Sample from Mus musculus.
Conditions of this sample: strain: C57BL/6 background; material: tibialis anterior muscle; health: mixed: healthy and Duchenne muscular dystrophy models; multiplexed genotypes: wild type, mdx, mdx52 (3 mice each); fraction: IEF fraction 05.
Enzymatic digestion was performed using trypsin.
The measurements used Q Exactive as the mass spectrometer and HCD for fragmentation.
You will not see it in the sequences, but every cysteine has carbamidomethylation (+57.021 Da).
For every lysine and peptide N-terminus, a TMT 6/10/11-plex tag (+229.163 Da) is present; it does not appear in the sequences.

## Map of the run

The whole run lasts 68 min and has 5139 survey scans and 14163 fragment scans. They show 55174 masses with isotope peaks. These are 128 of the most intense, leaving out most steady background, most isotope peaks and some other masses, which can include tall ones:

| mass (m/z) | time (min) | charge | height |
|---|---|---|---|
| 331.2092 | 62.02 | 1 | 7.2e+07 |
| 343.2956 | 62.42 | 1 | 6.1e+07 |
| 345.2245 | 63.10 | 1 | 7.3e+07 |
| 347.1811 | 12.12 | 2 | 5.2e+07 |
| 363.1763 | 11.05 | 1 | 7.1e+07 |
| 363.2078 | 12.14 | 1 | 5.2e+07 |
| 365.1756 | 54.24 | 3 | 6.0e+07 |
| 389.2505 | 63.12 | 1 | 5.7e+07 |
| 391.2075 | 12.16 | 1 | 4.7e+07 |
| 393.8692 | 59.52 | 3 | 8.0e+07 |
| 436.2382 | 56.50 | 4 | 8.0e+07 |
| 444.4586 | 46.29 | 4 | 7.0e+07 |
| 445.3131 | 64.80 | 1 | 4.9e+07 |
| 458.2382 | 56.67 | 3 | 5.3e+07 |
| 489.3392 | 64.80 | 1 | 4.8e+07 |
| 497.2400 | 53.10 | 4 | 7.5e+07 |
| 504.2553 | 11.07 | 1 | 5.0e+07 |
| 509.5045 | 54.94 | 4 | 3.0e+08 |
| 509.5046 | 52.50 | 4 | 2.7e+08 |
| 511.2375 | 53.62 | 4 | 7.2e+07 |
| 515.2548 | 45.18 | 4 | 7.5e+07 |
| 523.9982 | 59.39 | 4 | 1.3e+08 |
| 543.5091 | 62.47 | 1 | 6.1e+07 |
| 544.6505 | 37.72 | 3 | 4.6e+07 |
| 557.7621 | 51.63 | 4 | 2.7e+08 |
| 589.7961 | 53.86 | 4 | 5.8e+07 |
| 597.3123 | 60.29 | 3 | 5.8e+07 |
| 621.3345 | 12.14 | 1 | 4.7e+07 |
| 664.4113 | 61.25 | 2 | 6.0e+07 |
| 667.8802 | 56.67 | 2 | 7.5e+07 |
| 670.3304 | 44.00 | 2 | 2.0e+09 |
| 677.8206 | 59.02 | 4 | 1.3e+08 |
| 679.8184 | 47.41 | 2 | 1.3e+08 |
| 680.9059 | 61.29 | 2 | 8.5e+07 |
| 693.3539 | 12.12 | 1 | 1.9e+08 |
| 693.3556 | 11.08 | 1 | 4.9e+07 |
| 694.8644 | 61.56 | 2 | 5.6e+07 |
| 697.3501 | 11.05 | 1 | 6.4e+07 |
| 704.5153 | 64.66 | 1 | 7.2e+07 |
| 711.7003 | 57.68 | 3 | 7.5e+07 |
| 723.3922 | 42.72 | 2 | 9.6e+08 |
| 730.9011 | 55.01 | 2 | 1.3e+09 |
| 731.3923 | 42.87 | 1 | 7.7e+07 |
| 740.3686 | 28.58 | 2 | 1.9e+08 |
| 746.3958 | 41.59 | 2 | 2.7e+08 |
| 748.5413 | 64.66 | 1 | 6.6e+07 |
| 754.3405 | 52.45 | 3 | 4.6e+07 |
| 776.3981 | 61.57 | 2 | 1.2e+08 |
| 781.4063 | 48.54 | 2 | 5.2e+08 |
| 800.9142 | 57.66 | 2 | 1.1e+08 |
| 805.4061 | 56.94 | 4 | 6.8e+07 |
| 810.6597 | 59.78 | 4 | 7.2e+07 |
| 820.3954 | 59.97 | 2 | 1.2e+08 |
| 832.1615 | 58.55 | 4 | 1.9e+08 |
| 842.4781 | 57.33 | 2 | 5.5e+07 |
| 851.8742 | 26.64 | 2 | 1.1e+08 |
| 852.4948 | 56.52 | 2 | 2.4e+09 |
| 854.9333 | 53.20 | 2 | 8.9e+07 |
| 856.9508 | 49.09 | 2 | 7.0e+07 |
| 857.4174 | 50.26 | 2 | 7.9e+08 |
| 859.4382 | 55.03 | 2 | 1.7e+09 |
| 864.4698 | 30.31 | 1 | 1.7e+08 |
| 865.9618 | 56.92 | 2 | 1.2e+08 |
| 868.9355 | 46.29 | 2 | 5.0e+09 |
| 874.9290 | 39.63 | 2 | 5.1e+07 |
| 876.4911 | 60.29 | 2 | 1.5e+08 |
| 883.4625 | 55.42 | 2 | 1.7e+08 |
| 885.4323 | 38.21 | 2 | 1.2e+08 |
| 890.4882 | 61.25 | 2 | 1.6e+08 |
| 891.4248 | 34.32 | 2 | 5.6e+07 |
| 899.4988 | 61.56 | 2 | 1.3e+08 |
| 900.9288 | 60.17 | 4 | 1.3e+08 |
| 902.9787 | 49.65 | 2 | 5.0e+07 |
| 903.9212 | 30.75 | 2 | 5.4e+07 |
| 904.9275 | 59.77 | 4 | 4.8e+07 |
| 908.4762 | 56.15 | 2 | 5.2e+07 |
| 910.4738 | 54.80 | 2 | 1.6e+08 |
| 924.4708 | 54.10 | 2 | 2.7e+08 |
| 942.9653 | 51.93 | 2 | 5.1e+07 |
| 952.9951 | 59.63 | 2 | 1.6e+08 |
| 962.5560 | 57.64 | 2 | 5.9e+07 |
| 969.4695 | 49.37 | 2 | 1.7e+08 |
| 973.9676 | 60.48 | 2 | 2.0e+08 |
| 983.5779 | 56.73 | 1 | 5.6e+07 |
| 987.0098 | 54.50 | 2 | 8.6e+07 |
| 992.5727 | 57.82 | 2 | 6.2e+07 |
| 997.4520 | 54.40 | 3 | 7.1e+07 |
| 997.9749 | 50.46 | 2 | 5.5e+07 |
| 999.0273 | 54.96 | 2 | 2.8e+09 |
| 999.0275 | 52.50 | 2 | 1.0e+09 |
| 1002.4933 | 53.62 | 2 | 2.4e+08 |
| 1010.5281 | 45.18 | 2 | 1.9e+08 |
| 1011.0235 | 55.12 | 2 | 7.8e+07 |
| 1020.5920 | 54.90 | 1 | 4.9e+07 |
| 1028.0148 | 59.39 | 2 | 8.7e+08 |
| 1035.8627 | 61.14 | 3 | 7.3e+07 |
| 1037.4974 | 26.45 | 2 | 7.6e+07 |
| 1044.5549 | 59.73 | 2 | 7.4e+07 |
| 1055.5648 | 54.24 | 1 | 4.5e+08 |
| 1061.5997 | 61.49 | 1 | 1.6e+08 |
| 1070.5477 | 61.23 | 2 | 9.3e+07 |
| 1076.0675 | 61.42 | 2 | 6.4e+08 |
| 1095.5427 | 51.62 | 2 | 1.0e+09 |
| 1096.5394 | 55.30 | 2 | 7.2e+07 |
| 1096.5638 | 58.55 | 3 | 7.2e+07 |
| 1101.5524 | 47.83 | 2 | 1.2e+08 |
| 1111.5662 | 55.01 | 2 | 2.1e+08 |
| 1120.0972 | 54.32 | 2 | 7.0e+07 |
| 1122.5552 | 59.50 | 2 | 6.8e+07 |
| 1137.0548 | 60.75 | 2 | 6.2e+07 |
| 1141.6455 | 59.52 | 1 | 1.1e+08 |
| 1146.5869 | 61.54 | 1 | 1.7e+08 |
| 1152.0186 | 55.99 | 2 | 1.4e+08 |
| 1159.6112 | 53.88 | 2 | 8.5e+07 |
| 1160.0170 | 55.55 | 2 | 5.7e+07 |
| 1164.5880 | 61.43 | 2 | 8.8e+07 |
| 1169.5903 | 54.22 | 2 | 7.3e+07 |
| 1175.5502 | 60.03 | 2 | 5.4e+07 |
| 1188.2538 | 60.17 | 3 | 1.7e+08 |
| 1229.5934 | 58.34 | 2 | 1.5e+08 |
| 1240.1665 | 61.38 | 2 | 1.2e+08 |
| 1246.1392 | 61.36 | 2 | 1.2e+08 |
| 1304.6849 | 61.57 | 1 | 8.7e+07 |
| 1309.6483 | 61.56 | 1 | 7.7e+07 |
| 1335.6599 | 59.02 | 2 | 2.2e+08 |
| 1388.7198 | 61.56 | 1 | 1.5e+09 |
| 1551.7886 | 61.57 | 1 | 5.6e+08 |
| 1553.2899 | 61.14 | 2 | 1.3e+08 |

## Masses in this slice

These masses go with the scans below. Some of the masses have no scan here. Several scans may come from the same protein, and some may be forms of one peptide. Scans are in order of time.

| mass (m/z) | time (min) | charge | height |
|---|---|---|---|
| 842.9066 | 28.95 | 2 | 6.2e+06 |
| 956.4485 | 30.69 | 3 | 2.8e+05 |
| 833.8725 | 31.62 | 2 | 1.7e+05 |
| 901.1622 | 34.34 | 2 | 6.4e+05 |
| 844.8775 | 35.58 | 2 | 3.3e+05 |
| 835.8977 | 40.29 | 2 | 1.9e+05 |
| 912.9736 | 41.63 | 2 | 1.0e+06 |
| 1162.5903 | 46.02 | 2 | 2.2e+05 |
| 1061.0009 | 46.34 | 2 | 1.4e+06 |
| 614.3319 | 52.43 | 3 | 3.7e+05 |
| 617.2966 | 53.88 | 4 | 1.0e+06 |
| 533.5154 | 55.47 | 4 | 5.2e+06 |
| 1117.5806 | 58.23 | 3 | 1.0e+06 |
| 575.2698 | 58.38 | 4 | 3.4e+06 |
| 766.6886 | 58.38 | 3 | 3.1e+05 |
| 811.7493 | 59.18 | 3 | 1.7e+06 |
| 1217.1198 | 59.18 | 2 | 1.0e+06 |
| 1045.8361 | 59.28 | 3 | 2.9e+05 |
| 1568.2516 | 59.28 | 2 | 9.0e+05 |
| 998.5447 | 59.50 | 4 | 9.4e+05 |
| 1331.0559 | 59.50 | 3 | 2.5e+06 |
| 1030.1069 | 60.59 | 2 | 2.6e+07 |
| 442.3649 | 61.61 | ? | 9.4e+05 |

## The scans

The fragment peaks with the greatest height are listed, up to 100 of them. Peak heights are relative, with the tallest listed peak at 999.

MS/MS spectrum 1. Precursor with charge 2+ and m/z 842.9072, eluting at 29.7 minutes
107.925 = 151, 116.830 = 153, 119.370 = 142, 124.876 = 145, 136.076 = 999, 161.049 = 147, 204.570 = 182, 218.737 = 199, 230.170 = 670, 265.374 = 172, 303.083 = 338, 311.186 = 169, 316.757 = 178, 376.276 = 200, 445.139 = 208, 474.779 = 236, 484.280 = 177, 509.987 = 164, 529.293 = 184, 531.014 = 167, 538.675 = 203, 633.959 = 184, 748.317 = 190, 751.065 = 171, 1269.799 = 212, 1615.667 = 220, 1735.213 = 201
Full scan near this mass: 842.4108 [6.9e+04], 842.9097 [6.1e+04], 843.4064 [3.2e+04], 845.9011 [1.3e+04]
ID: unassigned

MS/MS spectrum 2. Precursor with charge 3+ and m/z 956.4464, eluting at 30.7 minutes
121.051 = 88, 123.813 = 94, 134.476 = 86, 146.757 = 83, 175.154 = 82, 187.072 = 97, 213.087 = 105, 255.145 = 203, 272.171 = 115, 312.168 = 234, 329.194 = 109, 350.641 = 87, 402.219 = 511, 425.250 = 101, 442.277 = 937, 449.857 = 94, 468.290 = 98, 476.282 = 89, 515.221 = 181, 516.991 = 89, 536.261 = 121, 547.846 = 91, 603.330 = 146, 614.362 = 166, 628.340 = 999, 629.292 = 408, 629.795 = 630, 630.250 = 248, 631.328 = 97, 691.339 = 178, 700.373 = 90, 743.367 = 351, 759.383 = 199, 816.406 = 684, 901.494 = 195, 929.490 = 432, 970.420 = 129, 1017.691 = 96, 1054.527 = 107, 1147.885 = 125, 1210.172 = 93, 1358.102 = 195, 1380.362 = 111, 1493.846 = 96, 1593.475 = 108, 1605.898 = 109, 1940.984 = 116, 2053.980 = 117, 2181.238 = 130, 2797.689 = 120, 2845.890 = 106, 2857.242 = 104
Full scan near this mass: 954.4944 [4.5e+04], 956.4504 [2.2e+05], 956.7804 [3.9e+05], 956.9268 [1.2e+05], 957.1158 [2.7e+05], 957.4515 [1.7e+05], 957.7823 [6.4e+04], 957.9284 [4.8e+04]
ID: GDTGAQGLP(ox)GPP(ox)GEDGERGDDGEIGPR
Reliability: very low, 35%
Not ruled out: none
Source protein: Collagen alpha-2(XI) chain (Col11a2, Q64739), if the peptide is right
Assigned peaks:
  272.171 y2+
  329.194 y3+
  442.277 y4+
  628.340 y6+
  743.367 y7+
  536.261 y10++
  629.292 y12++
  402.219 b2+
  631.328 b5+
  759.383 b6+
  816.406 b7+
  929.490 b8+
  255.145 y2-NH3+
  312.168 y3-NH3+
  425.250 y4-NH3+
  603.330 a5+
  901.494 a8+
  187.072 internal GE
  629.795 y12++ 13C

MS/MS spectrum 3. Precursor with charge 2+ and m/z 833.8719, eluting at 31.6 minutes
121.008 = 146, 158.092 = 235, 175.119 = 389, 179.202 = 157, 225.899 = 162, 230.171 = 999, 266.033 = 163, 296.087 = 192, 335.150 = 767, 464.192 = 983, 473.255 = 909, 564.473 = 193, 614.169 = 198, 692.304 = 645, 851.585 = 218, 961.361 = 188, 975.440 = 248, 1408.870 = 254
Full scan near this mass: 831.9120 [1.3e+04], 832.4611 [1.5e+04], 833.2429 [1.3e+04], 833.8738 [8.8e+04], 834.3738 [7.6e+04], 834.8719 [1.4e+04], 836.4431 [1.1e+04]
ID: QDGVCADLDECR
Reliability: fairly high, 90%
Not ruled out: none
Source protein: Hemicentin-2 (Hmcn2, A2AJ76)
Assigned peaks:
  175.119 y1+
  335.150 y2+
  464.192 y3+
  692.304 y5+
  473.255 b2+
  975.440 b7+
  158.092 y1-NH3+
  230.171 cleaved tag

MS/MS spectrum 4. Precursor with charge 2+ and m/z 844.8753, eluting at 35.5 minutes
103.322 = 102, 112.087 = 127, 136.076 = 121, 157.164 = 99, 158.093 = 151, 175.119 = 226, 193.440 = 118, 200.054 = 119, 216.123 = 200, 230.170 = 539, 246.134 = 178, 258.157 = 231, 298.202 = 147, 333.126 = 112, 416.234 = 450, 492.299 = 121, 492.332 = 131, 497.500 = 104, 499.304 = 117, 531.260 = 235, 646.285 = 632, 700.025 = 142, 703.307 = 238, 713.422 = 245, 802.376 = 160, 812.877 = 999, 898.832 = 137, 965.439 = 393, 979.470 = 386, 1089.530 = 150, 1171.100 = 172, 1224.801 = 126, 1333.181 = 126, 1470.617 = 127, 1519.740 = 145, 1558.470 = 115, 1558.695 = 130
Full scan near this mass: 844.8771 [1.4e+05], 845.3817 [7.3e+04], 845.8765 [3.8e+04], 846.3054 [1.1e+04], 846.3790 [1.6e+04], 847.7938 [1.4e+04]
ID: ADDDGVYLCEM(ox)R
Reliability: high, 99%
Not ruled out: none
Source protein: Obscurin-like protein 1 (Obsl1, D3YYU8)
Assigned peaks:
  175.119 y1+
  416.234 b2+
  531.260 b3+
  646.285 b4+
  703.307 b5+
  802.376 b6+
  965.439 b7+
  158.093 y1-NH3+
  258.157 y2-CH4SO+
  979.470 y8-CH4SO+
  812.877 parent-CH4SO++
  112.087 R-NH3 immonium
  136.076 Y immonium
  230.170 cleaved tag

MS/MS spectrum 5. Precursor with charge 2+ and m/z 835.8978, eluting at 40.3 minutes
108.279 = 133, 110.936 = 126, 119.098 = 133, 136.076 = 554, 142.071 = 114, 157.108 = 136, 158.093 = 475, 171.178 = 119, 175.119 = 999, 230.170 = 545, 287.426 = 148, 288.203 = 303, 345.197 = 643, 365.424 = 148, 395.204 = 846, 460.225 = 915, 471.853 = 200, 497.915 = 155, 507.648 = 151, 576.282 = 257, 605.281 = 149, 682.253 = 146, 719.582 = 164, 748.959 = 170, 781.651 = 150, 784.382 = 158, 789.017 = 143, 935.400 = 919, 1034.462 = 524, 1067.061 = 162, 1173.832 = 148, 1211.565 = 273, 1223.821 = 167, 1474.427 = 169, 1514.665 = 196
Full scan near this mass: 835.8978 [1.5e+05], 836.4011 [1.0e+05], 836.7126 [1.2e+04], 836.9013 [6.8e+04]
ID: DDGSW(ox)EVIEGYR
Reliability: medium, 70%
Not ruled out: none
Source protein: Glutamate dehydrogenase 1, mitochondrial (Glud1, P26443), if the peptide is right
Assigned peaks:
  175.119 y1+
  395.204 y3+
  1211.565 y10+
  345.197 b1+
  460.225 b2+
  935.400 b6+
  1034.462 b7+
  157.108 y1-H2O+
  158.093 y1-NH3+
  136.076 Y immonium
  230.170 cleaved tag

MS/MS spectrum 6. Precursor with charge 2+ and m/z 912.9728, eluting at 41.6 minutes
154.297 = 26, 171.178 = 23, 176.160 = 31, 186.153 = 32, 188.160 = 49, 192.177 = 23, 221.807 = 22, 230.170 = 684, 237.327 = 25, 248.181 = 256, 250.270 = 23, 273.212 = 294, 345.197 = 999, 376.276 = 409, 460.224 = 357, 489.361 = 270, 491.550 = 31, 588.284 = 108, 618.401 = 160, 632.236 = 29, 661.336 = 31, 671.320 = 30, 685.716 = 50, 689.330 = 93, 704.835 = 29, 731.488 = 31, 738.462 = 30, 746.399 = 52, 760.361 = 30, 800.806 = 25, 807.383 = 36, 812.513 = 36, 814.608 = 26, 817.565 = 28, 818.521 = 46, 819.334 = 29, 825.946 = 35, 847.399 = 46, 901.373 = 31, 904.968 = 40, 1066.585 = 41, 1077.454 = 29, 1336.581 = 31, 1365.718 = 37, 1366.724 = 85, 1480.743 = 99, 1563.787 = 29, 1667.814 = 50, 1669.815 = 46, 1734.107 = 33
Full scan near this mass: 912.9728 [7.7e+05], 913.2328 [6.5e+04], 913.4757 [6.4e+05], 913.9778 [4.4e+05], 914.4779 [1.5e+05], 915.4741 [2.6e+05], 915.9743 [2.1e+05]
ID: DDQTQGSDPYIK
Reliability: medium, 65%
Not ruled out: none
Source protein: Synaptotagmin-11 (Syt11, Q9R0N3), if the peptide is right
Assigned peaks:
  376.276 y1+
  489.361 y2+
  1365.718 y10+
  1480.743 y11+
  345.197 b1+
  460.224 b2+
  588.284 b3+
  689.330 b4+
  1336.581 b10+
  671.320 b4-H2O+
  661.336 a4+
  230.170 cleaved tag

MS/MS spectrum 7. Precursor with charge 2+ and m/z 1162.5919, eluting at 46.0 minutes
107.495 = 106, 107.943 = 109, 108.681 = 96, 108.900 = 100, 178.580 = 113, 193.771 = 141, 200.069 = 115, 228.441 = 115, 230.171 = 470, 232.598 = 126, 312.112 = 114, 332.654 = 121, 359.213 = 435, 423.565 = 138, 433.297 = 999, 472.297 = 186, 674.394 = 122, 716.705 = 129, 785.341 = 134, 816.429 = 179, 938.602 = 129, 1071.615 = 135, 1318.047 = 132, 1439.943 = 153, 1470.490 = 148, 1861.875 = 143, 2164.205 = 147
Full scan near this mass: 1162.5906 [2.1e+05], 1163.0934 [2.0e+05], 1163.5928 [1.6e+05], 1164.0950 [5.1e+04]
ID: EITENLM(ox)ATGDLDQDGK
Reliability: medium, 75%
Not ruled out: none
Source protein: Plastin-2 (Lcp1, Q61233), if the peptide is right
Assigned peaks:
  433.297 y2+
  359.213 b1+
  472.297 b2+
  816.429 b5+
  230.171 cleaved tag

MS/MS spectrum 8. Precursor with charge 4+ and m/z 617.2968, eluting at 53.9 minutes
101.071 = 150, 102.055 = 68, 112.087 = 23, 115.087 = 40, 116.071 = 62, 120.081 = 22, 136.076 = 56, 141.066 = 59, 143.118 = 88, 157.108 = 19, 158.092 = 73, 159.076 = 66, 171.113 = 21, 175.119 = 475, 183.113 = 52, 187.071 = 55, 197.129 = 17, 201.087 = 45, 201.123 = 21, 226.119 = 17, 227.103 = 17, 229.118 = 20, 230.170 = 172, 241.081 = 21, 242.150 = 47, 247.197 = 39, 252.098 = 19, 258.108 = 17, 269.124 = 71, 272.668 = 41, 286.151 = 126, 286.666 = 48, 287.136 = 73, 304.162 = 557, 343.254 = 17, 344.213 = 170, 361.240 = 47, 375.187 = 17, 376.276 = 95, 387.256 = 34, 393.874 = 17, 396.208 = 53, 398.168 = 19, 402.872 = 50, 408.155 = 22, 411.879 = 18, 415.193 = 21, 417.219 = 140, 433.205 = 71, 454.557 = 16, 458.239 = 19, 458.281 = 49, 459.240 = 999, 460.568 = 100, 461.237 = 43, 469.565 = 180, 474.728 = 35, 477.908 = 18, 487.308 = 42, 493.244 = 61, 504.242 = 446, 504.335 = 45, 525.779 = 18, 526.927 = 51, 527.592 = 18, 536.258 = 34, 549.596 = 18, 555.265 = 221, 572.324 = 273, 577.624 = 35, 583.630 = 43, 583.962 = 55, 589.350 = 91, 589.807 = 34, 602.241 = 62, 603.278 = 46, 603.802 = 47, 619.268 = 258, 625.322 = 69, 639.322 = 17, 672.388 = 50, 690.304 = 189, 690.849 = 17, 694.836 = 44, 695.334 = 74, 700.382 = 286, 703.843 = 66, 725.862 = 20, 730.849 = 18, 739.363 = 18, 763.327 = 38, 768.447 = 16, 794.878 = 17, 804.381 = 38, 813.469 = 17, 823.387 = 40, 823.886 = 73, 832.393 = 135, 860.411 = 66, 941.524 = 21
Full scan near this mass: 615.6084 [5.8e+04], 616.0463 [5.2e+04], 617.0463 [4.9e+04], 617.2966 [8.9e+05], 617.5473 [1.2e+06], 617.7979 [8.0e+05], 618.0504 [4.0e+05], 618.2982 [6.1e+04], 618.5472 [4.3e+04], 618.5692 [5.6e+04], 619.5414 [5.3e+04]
ID: NDLQLQVQAEAEGLADAEER with a calcium ion in place of two protons (+37.947 Da); the site is not settled
Reliability: fairly high, 90%
Not ruled out: none
Source protein: Myosin-2 (Myh2, G3UW82)
Assigned peaks:
  175.119 y1+
  304.162 y2+
  433.205 y3+
  504.242 y4+
  619.268 y5+
  690.304 y6+
  860.411 y8+
  763.327 y14++
  344.213 b1+
  459.240 b2+
  572.324 b3+
  700.382 b4+
  813.469 b5+
  941.524 b6+
  157.108 y1-H2O+
  158.092 y1-NH3+
  286.151 y2-H2O+
  287.136 y2-NH3+
  415.193 y3-H2O+
  602.241 y5-NH3+
  672.388 a4+
  143.118 internal GL-CO
  159.076 internal EG-CO
  171.113 internal GL
  187.071 internal EG
  201.087 internal AE
  201.123 internal DL-CO
  229.118 internal DL
  242.150 internal LQ
  258.108 internal AEG
  101.071 Q immonium
  102.055 E immonium
  112.087 R-NH3 immonium
  230.170 cleaved tag

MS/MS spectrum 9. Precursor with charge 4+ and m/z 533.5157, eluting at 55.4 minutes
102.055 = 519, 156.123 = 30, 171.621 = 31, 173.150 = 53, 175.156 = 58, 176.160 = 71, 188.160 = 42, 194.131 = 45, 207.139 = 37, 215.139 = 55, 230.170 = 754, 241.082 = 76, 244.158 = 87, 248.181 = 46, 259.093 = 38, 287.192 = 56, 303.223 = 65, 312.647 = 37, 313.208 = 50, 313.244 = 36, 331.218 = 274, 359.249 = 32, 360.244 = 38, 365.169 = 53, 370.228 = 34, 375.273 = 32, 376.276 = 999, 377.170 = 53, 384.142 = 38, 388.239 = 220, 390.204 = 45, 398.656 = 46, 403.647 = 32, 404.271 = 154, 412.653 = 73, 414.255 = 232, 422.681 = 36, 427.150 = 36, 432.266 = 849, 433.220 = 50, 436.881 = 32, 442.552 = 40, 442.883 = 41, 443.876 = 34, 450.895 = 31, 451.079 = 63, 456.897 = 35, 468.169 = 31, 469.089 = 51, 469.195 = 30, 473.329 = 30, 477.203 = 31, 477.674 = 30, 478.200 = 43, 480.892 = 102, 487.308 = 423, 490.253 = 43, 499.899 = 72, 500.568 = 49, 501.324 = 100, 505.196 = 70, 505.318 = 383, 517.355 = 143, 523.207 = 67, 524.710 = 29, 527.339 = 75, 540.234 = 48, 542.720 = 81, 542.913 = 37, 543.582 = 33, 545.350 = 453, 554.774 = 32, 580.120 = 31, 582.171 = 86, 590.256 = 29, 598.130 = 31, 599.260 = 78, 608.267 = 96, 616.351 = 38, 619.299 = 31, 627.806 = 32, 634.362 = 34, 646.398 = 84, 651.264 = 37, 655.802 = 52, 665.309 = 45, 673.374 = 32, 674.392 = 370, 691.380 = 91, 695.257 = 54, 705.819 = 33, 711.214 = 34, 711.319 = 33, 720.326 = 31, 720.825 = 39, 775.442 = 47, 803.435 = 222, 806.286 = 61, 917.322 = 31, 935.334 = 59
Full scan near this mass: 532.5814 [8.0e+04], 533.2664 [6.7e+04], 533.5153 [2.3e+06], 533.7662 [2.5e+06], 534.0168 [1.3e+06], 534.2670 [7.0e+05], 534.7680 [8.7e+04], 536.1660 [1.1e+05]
ID: no peptide assigned

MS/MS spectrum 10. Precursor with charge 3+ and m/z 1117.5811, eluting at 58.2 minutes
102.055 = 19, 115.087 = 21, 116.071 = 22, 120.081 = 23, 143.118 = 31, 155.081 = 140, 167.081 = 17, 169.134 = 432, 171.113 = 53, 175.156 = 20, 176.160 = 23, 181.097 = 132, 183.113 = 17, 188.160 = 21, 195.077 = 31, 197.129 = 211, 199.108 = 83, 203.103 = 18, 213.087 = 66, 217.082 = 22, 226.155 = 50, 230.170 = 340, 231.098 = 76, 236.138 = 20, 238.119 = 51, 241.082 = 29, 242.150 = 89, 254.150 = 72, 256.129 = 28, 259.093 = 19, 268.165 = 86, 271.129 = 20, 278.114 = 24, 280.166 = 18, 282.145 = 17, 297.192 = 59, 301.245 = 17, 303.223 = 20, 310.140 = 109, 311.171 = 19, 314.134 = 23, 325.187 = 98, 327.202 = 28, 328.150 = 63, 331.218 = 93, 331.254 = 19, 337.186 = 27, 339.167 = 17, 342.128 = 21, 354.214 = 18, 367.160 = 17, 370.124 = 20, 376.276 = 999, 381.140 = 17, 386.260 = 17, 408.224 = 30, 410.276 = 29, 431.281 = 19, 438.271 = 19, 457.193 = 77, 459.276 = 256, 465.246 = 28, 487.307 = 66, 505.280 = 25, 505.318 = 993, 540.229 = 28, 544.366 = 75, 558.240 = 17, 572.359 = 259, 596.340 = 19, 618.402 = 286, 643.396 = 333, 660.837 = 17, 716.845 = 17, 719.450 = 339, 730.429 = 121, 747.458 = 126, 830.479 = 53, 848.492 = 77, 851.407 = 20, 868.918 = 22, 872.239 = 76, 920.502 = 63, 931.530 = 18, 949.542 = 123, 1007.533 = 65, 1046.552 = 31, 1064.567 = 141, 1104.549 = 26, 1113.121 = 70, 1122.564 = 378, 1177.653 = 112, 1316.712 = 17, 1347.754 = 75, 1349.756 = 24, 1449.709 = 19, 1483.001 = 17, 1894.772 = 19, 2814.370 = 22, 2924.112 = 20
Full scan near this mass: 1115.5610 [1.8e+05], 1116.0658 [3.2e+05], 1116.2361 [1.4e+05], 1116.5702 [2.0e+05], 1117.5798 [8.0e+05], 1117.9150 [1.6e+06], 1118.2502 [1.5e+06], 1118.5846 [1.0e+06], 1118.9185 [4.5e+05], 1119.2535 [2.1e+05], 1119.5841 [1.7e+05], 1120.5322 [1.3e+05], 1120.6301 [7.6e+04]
ID: TQLASW(kyn)SDPTEETGPVAGILDTETLEK
Reliability: fairly high, 90%
Not ruled out: none
Source protein: Plectin (Plec, Q9QXS1)
Assigned peaks:
  376.276 y1+
  505.318 y2+
  618.402 y3+
  719.450 y4+
  848.492 y5+
  949.542 y6+
  1064.567 y7+
  1177.653 y8+
  1347.754 y10+
  331.218 b1+
  459.276 b2+
  572.359 b3+
  643.396 b4+
  730.429 b5+
  920.502 b6+
  1007.533 b7+
  1122.564 b8+
  1449.709 b11+
  487.307 y2-H2O+
  830.479 y5-H2O+
  931.530 y6-H2O+
  1046.552 y7-H2O+
  1104.549 b8-H2O+
  303.223 a1+
  431.281 a2+
  544.366 a3+
  143.118 internal VA-CO
  155.081 internal GP
  169.134 internal PV-CO
  171.113 internal VA
  181.097 internal PT-H2O
  197.129 internal PV
  199.108 internal PT
  203.103 internal TE-CO
  213.087 internal DP
  217.082 internal DT
  231.098 internal TE
  238.119 internal TGP-H2O
  241.082 internal EE-H2O
  242.150 internal QL
  254.150 internal GPV
  256.129 internal TGP
  259.093 internal EE
  268.165 internal PVA
  278.114 internal SW(kyn)
  310.140 internal PTE-H2O
  314.134 internal DPT
  325.187 internal GPVA
  328.150 internal PTE
  438.271 internal PVAGI
  457.193 internal PTEE
  558.240 internal PTEET
  102.055 E immonium
  230.170 cleaved tag

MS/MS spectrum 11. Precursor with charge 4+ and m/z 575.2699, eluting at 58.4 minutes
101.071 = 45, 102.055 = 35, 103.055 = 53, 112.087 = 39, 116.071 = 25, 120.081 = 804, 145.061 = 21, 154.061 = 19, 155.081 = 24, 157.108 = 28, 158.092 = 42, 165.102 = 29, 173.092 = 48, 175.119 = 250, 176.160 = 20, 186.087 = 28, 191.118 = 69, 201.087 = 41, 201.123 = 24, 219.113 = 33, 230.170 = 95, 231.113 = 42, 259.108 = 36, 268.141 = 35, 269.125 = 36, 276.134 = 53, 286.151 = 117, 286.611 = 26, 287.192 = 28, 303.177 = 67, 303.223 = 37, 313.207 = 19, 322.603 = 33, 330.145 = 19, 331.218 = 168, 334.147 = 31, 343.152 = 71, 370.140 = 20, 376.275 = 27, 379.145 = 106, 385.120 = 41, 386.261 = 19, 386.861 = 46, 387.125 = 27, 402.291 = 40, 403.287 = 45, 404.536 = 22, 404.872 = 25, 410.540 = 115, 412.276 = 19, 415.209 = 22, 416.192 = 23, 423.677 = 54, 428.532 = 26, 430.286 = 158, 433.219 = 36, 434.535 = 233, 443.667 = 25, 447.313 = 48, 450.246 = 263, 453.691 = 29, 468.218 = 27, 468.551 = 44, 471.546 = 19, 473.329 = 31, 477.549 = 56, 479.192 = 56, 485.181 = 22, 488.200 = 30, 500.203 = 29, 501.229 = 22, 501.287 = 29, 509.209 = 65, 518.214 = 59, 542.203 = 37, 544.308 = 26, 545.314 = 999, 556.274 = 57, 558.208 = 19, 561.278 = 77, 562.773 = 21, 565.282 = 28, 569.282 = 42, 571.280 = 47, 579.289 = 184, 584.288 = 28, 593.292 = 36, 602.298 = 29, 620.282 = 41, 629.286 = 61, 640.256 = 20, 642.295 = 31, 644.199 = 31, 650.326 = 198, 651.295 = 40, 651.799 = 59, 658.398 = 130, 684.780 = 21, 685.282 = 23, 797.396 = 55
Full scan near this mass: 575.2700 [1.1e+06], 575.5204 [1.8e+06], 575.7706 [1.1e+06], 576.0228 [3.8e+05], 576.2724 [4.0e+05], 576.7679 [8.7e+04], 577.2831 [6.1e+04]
ID: TVDLSGQAFDEAFAEFQR with a calcium ion in place of two protons (+37.947 Da) (unlocalised)
Reliability: fairly high, 90%
Not ruled out: none
Source protein: Myomesin-1 (Myom1, Q62234)
Assigned peaks:
  175.119 y1+
  303.177 y2+
  450.246 y3+
  579.289 y4+
  650.326 y5+
  797.396 y6+
  518.214 y8++
  684.780 y11++
  331.218 b1+
  430.286 b2+
  545.314 b3+
  658.398 b4+
  157.108 y1-H2O+
  158.092 y1-NH3+
  286.151 y2-NH3+
  433.219 y3-NH3+
  561.278 y4-H2O+
  509.209 y8-H2O++
  640.256 y10-H2O++
  412.276 b2-H2O+
  303.223 a1+
  402.291 a2+
  145.061 internal SG
  173.092 internal AE-CO
  186.087 internal GQ
  191.118 internal AF-CO
  201.087 internal AE
  201.123 internal LS
  219.113 internal AF
  276.134 internal FQ
  101.071 Q immonium
  102.055 E immonium
  112.087 R-NH3 immonium
  120.081 F immonium
  230.170 cleaved tag
  685.282 y11++ 13C

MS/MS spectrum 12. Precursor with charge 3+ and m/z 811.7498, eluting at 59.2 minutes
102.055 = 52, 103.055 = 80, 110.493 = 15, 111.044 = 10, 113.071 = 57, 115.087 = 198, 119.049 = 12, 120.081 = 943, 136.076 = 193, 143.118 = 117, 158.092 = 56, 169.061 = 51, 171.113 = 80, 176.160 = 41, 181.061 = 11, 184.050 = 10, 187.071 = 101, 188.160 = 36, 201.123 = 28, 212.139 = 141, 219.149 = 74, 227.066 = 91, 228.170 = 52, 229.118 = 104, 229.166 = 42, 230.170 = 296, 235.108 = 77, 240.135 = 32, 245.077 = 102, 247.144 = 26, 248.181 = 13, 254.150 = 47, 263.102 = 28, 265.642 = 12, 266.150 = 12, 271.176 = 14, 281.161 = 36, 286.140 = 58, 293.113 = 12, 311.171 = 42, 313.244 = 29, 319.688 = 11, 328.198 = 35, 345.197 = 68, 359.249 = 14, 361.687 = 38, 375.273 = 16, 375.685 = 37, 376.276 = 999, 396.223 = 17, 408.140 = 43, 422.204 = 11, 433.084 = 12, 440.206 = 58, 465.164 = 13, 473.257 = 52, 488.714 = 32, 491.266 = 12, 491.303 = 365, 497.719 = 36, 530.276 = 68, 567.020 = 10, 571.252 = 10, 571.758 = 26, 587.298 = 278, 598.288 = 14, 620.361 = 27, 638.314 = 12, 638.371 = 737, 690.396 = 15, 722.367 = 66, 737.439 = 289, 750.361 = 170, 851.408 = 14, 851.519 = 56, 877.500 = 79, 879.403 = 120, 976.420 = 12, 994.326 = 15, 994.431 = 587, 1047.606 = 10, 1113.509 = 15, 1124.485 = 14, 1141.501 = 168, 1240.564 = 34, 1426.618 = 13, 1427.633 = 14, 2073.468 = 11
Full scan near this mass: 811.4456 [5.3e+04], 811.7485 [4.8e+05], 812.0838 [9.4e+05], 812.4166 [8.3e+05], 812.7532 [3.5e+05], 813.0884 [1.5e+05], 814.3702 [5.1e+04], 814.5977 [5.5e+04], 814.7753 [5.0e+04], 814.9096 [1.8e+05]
ID: DQGGYEDFVEGLRVFDK picked at isotope +1
Reliability: fairly high, 90%
Not ruled out: none
Source protein: Myosin light chain 1/3, skeletal muscle isoform (Myl1, P05977)
Assigned peaks:
  376.276 y1+
  491.303 y2+
  638.371 y3+
  319.688 y3++
  737.439 y4+
  345.197 b1+
  473.257 b2+
  530.276 b3+
  587.298 b4+
  750.361 b5+
  879.403 b6+
  994.431 b7+
  1141.501 b8+
  1240.564 b9+
  359.249 y1-NH3+
  620.361 y3-H2O+
  976.420 b7-H2O+
  722.367 a5+
  851.408 a6+
  1113.509 a8+
  143.118 internal GL-CO
  169.061 internal EG-H2O
  171.113 internal GL
  187.071 internal EG
  201.123 internal VE-CO
  219.149 internal FV-CO
  227.066 internal ED-H2O
  229.118 internal VE
  235.108 internal DF-CO
  245.077 internal ED
  247.144 internal FV
  263.102 internal DF
  286.140 internal VEG
  293.113 internal YE
  408.140 internal YED
  465.164 internal GYED
  102.055 E immonium
  120.081 F immonium
  136.076 Y immonium
  230.170 cleaved tag

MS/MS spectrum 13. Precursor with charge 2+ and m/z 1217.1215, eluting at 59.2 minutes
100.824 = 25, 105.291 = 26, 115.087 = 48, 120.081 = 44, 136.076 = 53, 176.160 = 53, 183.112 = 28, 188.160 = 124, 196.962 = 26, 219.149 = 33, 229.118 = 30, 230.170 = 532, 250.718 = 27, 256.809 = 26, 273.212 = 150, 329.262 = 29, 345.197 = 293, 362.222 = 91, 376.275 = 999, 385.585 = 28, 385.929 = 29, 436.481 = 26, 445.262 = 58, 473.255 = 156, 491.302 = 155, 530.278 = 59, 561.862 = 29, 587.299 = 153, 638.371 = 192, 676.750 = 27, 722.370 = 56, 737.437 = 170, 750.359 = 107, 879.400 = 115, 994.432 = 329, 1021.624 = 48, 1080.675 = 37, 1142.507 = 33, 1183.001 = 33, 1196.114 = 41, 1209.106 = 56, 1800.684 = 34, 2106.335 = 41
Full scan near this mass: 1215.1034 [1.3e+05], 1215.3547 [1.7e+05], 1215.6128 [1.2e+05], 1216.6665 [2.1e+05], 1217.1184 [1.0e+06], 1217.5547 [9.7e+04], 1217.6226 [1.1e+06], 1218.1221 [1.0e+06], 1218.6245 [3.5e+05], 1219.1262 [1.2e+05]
ID: DQGGYEDFVEGLRVFDK picked at isotope +1
Reliability: fairly high, 90%
Not ruled out: none
Source protein: Myosin light chain 1/3, skeletal muscle isoform (Myl1, P05977)
Assigned peaks:
  376.275 y1+
  491.302 y2+
  638.371 y3+
  737.437 y4+
  345.197 b1+
  473.255 b2+
  530.278 b3+
  587.299 b4+
  750.359 b5+
  879.400 b6+
  994.432 b7+
  445.262 a2+
  722.370 a5+
  229.118 internal VE
  120.081 F immonium
  136.076 Y immonium
  230.170 cleaved tag

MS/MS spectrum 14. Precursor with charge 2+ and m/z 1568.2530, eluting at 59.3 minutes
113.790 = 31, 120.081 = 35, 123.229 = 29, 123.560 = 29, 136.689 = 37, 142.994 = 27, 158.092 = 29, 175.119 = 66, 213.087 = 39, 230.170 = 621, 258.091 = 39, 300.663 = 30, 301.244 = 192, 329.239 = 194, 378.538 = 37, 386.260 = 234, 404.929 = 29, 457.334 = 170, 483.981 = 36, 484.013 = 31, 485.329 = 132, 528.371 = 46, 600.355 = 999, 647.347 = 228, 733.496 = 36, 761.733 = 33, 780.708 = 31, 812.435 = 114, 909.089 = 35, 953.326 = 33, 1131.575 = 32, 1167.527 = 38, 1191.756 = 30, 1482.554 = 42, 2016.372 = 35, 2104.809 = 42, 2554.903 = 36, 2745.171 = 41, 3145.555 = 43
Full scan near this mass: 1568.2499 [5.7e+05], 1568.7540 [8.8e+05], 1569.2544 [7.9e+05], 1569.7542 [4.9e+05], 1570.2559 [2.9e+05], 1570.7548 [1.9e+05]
ID: VGVDPDQETYINYVFPCFDSAQSVR
Reliability: fairly high, 90%
Not ruled out: none
Source protein: Leucine-rich PPR motif-containing protein, mitochondrial (Lrpprc, Q6PB66)
Assigned peaks:
  175.119 y1+
  647.347 y6+
  329.239 b1+
  386.260 b2+
  485.329 b3+
  600.355 b4+
  812.435 b6+
  158.092 y1-NH3+
  301.244 a1+
  457.334 a3+
  213.087 internal DP
  258.091 internal PC
  120.081 F immonium
  230.170 cleaved tag

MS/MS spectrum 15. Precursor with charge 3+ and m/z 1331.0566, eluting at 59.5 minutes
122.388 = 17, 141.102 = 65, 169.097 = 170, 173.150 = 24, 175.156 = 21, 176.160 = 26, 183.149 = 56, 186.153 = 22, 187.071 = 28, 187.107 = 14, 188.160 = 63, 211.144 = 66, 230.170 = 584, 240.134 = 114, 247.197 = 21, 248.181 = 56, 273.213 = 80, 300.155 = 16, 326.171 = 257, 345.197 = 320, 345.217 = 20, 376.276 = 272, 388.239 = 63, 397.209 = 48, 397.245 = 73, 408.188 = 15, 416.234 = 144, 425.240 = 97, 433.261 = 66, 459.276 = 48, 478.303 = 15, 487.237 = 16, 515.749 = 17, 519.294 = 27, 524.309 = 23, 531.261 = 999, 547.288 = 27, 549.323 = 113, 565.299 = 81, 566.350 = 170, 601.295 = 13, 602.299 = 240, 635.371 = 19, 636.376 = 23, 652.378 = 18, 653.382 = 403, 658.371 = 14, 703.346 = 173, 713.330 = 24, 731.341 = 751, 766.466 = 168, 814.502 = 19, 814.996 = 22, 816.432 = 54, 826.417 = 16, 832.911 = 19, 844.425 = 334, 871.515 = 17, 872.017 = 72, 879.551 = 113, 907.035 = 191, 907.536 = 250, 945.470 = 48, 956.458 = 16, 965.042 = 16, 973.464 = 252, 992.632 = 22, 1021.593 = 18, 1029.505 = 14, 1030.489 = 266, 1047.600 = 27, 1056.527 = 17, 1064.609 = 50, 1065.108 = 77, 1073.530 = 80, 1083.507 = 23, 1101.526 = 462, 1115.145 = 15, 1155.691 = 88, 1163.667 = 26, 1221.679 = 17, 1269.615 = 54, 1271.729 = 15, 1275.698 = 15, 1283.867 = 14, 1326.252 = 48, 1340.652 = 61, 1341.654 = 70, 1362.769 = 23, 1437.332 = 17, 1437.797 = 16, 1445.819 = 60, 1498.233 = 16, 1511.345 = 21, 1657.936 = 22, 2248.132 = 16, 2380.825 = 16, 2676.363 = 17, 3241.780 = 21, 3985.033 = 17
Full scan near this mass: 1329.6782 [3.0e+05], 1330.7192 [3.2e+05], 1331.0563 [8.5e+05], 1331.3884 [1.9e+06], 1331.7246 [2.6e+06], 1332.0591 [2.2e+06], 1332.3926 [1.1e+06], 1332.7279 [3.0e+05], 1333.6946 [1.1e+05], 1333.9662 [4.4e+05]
ID: DADAEIEGAPAAPLDVVSLDANKDYIIISW(kyn)K
Reliability: fairly high, 90%
Not ruled out: none
Source protein: Myomesin-1 (Myom1, Q62234)
Assigned peaks:
  376.276 y1+
  566.350 y2+
  653.382 y3+
  766.466 y4+
  879.551 y5+
  992.632 y6+
  1155.691 y7+
  814.502 y9++
  871.515 y10++
  907.035 y11++
  1064.609 y14++
  1163.667 y16++
  1326.252 y19++
  1445.819 y22++
  345.197 b1+
  416.234 b2+
  531.261 b3+
  602.299 b4+
  731.341 b5+
  844.425 b6+
  973.464 b7+
  1030.489 b8+
  1101.526 b9+
  1269.615 b11+
  1340.652 b12+
  549.323 y2-NH3+
  635.371 y3-H2O+
  713.330 b5-H2O+
  826.417 b6-H2O+
  1083.507 b9-H2O+
  388.239 a2+
  703.346 a5+
  816.432 a6+
  945.470 a7+
  1073.530 a9+
  141.102 internal AP-CO
  169.097 internal AP
  183.149 internal PL-CO
  187.071 internal AD
  187.107 internal VS
  211.144 internal PL
  240.134 internal APA
  300.155 internal IEG
  326.171 internal PLD
  397.209 internal APLD
  425.240 internal PLDV
  524.309 internal PLDVV
  565.299 internal PAAPLD
  658.371 internal DANK
  230.170 cleaved tag
  907.536 y11++ 13C
  1065.108 y14++ 13C
  1341.654 b12+ 13C

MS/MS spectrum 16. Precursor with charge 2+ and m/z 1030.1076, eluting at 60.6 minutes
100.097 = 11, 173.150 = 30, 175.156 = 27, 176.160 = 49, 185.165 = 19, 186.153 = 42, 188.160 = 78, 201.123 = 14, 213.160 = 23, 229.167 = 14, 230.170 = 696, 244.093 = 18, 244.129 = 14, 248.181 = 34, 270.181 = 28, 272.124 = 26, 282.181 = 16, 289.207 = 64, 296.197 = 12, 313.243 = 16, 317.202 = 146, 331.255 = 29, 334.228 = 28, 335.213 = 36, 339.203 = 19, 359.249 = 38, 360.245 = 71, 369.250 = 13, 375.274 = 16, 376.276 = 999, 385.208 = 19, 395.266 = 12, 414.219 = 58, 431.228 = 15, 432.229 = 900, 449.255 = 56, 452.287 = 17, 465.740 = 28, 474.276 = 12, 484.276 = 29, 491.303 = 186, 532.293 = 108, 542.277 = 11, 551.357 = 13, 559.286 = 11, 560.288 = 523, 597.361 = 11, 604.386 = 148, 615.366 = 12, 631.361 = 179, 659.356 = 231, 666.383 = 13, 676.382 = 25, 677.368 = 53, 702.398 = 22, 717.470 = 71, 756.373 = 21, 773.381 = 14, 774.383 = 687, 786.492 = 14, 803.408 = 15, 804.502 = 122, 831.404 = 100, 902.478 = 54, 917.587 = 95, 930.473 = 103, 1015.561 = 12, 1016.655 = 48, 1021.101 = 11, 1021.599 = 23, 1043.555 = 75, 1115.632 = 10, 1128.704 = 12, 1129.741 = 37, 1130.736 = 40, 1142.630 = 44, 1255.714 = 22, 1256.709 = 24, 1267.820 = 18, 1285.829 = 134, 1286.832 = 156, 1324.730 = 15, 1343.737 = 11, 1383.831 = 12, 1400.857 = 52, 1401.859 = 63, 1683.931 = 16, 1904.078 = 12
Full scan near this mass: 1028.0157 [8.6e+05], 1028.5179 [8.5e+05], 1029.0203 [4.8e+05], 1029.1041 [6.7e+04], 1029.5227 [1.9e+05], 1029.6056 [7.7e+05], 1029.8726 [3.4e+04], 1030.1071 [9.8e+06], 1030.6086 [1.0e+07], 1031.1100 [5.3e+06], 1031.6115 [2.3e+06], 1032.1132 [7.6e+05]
ID: SDQVN(deam)GVLVLSLLDK
Reliability: high, 99%
Not ruled out: none
Source protein: Caveolae-associated protein 1 (Cavin1, O54724)
Assigned peaks:
  376.276 y1+
  491.303 y2+
  604.386 y3+
  717.470 y4+
  804.502 y5+
  917.587 y6+
  1016.655 y7+
  1129.741 y8+
  1285.829 y10+
  1400.857 y11+
  317.202 b1+
  432.229 b2+
  560.288 b3+
  659.356 b4+
  774.383 b5+
  831.404 b6+
  930.473 b7+
  1043.555 b8+
  1142.630 b9+
  1255.714 b10+
  1683.931 b14+
  359.249 y1-NH3+
  474.276 y2-NH3+
  786.492 y5-H2O+
  1267.820 y10-H2O+
  1383.831 y11-NH3+
  414.219 b2-H2O+
  542.277 b3-H2O+
  756.373 b5-H2O+
  1324.730 b11-H2O+
  289.207 a1+
  532.293 a3+
  631.361 a4+
  803.408 a6+
  902.478 a7+
  1015.561 a8+
  1021.101 parent-H2O++
  1021.599 parent-NH3++
  185.165 internal VL-CO
  201.123 internal LS
  213.160 internal VL
  244.093 internal DQ
  270.181 internal GVL
  272.124 internal VN(deam)G
  369.250 internal GVLV
  385.208 internal N(deam)GVL
  230.170 cleaved tag
  1130.736 y8+ 13C
  1256.709 b10+ 13C
  1286.832 y10+ 13C
  1401.859 y11+ 13C

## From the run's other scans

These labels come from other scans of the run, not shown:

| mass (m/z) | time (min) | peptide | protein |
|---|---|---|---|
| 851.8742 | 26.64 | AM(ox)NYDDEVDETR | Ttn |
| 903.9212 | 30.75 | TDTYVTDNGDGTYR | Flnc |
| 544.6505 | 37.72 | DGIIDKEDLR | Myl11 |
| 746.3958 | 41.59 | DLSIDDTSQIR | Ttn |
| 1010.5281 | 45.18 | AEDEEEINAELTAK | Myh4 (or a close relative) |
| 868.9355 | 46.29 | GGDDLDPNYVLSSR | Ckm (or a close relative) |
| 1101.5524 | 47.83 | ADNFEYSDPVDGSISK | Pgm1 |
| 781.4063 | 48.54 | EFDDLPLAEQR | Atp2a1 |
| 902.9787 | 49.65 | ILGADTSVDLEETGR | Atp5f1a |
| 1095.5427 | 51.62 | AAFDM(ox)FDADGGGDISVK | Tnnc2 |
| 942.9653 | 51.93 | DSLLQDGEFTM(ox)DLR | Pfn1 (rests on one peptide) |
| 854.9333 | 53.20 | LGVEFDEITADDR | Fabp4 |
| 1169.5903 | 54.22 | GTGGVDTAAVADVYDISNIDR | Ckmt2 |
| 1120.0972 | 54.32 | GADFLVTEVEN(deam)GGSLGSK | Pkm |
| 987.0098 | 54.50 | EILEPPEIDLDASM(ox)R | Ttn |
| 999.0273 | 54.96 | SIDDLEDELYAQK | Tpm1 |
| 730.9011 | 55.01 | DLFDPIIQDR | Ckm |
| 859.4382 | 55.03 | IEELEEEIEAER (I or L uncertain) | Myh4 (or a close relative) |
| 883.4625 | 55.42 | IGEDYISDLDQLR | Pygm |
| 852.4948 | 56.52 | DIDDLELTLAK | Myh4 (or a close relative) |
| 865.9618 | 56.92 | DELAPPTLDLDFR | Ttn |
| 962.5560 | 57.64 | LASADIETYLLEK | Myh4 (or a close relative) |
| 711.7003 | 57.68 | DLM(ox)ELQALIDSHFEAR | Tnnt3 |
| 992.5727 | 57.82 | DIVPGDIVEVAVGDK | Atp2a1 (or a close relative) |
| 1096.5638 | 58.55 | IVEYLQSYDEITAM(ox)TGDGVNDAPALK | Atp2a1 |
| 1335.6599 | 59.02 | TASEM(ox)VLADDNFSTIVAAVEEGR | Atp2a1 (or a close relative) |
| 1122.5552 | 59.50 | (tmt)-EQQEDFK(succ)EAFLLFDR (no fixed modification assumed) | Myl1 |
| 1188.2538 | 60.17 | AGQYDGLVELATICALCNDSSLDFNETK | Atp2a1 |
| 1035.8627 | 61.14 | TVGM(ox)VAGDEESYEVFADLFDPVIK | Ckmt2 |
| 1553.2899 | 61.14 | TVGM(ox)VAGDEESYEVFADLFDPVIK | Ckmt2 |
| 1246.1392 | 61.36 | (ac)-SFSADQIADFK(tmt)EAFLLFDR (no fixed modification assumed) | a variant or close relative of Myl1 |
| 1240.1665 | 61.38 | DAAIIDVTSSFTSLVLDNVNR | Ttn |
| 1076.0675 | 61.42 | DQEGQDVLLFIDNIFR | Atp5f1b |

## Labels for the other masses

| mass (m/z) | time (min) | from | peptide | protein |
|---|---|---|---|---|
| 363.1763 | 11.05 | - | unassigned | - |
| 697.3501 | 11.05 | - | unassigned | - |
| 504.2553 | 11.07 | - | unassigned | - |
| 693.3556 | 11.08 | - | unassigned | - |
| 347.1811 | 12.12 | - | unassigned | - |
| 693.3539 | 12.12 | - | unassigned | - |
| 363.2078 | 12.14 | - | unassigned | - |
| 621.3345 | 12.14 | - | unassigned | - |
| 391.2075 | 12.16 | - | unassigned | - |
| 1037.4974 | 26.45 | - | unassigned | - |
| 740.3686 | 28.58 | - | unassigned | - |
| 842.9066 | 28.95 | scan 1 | unassigned | - |
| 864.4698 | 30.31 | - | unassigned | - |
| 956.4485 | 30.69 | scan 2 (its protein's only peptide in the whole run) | GDTGAQGLP(ox)GPP(ox)GEDGERGDDGEIGPR (only a guess) | Col11a2, if the peptide is right (rests on one peptide) |
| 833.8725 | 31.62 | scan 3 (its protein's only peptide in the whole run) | QDGVCADLDECR | Hmcn2 (rests on one peptide) |
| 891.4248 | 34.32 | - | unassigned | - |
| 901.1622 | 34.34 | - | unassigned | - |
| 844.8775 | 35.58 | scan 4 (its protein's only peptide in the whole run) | ADDDGVYLCEM(ox)R | Obsl1 (rests on one peptide) |
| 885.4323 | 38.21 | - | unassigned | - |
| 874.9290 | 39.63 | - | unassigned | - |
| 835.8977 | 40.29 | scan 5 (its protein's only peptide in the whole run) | DDGSW(ox)EVIEGYR (uncertain) | Glud1, if the peptide is right (rests on one peptide) |
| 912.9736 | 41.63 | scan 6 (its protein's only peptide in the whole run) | DDQTQGSDPYIK (uncertain) | Syt11, if the peptide is right (rests on one peptide) |
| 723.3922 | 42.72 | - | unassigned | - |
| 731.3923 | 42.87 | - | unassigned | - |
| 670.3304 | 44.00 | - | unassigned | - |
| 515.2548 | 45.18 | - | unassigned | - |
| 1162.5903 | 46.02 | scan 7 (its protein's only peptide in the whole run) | EITENLM(ox)ATGDLDQDGK (uncertain) | Lcp1, if the peptide is right (rests on one peptide) |
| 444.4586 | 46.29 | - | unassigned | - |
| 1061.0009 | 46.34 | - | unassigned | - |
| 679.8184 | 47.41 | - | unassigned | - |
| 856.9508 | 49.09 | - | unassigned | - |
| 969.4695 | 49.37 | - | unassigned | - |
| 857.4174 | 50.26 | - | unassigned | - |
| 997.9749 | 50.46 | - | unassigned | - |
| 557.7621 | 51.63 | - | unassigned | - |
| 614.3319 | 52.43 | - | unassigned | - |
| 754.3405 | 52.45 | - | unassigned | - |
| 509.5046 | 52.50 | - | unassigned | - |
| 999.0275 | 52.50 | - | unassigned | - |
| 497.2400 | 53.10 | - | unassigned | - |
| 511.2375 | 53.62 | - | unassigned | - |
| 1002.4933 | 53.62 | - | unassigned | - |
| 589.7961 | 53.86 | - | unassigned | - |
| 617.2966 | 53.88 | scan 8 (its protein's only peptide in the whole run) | NDLQLQVQAEAEGLADAEER plus a calcium ion in place of two protons (+37.947 Da), site not determined | Myh2 (rests on one peptide) |
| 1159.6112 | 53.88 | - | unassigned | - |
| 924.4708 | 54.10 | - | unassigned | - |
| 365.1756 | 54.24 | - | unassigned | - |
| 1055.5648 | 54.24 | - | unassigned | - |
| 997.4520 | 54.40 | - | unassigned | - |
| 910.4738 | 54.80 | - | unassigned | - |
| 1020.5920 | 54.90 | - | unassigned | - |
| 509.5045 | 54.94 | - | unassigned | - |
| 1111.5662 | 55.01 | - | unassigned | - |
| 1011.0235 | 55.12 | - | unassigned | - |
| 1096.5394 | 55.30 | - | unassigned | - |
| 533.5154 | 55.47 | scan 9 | unassigned | - |
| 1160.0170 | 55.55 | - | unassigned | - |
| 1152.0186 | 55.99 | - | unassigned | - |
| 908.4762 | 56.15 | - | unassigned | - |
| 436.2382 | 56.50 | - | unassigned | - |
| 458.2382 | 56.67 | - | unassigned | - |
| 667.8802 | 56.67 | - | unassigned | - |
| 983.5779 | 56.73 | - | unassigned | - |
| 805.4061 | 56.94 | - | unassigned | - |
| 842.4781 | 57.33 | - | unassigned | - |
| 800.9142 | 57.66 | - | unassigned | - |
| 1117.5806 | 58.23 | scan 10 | TQLASW(kyn)SDPTEETGPVAGILDTETLEK | Plec |
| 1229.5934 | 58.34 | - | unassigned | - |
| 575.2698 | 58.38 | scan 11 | TVDLSGQAFDEAFAEFQR with a calcium ion in place of two protons (+37.947 Da); the site is not settled | Myom1 |
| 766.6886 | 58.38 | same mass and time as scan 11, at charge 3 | TVDLSGQAFDEAFAEFQR + a calcium ion in place of two protons (+37.947 Da) (site open) | Myom1 |
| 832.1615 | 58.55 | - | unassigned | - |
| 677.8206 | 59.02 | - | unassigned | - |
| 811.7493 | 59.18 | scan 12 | DQGGYEDFVEGLRVFDK picked at isotope +1 | Myl1 |
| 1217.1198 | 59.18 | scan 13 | DQGGYEDFVEGLRVFDK picked at isotope +1 | Myl1 |
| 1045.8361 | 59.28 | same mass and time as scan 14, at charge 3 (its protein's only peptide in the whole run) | VGVDPDQETYINYVFPCFDSAQSVR | Lrpprc (rests on one peptide) |
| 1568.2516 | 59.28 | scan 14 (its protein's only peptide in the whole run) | VGVDPDQETYINYVFPCFDSAQSVR | Lrpprc (rests on one peptide) |
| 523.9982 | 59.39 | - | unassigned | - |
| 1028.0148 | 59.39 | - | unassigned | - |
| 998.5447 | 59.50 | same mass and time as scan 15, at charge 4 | DADAEIEGAPAAPLDVVSLDANKDYIIISW(kyn)K | Myom1 |
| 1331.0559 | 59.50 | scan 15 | DADAEIEGAPAAPLDVVSLDANKDYIIISW(kyn)K | Myom1 |
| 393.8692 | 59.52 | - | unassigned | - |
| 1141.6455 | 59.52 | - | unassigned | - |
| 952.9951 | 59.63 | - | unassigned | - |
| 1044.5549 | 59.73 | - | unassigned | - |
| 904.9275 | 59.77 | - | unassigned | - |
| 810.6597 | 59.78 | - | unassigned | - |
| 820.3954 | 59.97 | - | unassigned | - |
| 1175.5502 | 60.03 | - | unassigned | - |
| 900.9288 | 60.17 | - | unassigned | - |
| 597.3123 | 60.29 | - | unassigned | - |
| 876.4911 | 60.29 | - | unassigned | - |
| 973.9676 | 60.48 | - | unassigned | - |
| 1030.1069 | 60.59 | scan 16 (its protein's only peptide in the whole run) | SDQVN(deam)GVLVLSLLDK | Cavin1 (rests on one peptide) |
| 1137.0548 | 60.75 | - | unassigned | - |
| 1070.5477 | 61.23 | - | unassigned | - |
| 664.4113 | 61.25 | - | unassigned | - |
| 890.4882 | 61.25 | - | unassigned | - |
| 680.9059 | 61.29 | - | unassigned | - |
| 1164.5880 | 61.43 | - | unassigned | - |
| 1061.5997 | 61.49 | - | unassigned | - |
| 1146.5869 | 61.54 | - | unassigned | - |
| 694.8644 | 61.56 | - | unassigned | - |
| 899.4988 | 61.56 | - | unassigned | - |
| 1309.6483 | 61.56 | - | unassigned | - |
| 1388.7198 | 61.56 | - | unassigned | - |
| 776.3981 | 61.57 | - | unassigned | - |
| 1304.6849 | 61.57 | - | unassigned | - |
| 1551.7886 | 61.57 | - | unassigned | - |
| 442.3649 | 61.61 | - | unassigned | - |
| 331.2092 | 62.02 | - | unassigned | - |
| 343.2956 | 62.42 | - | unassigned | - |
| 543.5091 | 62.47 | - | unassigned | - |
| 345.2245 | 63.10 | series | probably a PEG-type polymer or detergent, in a series with steps of C2H4O | - |
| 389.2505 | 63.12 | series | probably a PEG-type polymer or detergent, in a series with steps of C2H4O | - |
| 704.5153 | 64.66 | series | probably a PEG-type polymer or detergent, in a series with steps of C2H4O | - |
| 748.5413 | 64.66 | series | probably a PEG-type polymer or detergent, in a series with steps of C2H4O | - |
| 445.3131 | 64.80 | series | probably a PEG-type polymer or detergent, in a series with steps of C2H4O | - |
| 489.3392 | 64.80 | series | probably a PEG-type polymer or detergent, in a series with steps of C2H4O | - |

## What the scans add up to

- Scans 11 and 15: 2 peptides of Myomesin-1 (Myom1, Q62234). These scans cover residues 481-511 and 1525-1542 of its 1667 residues.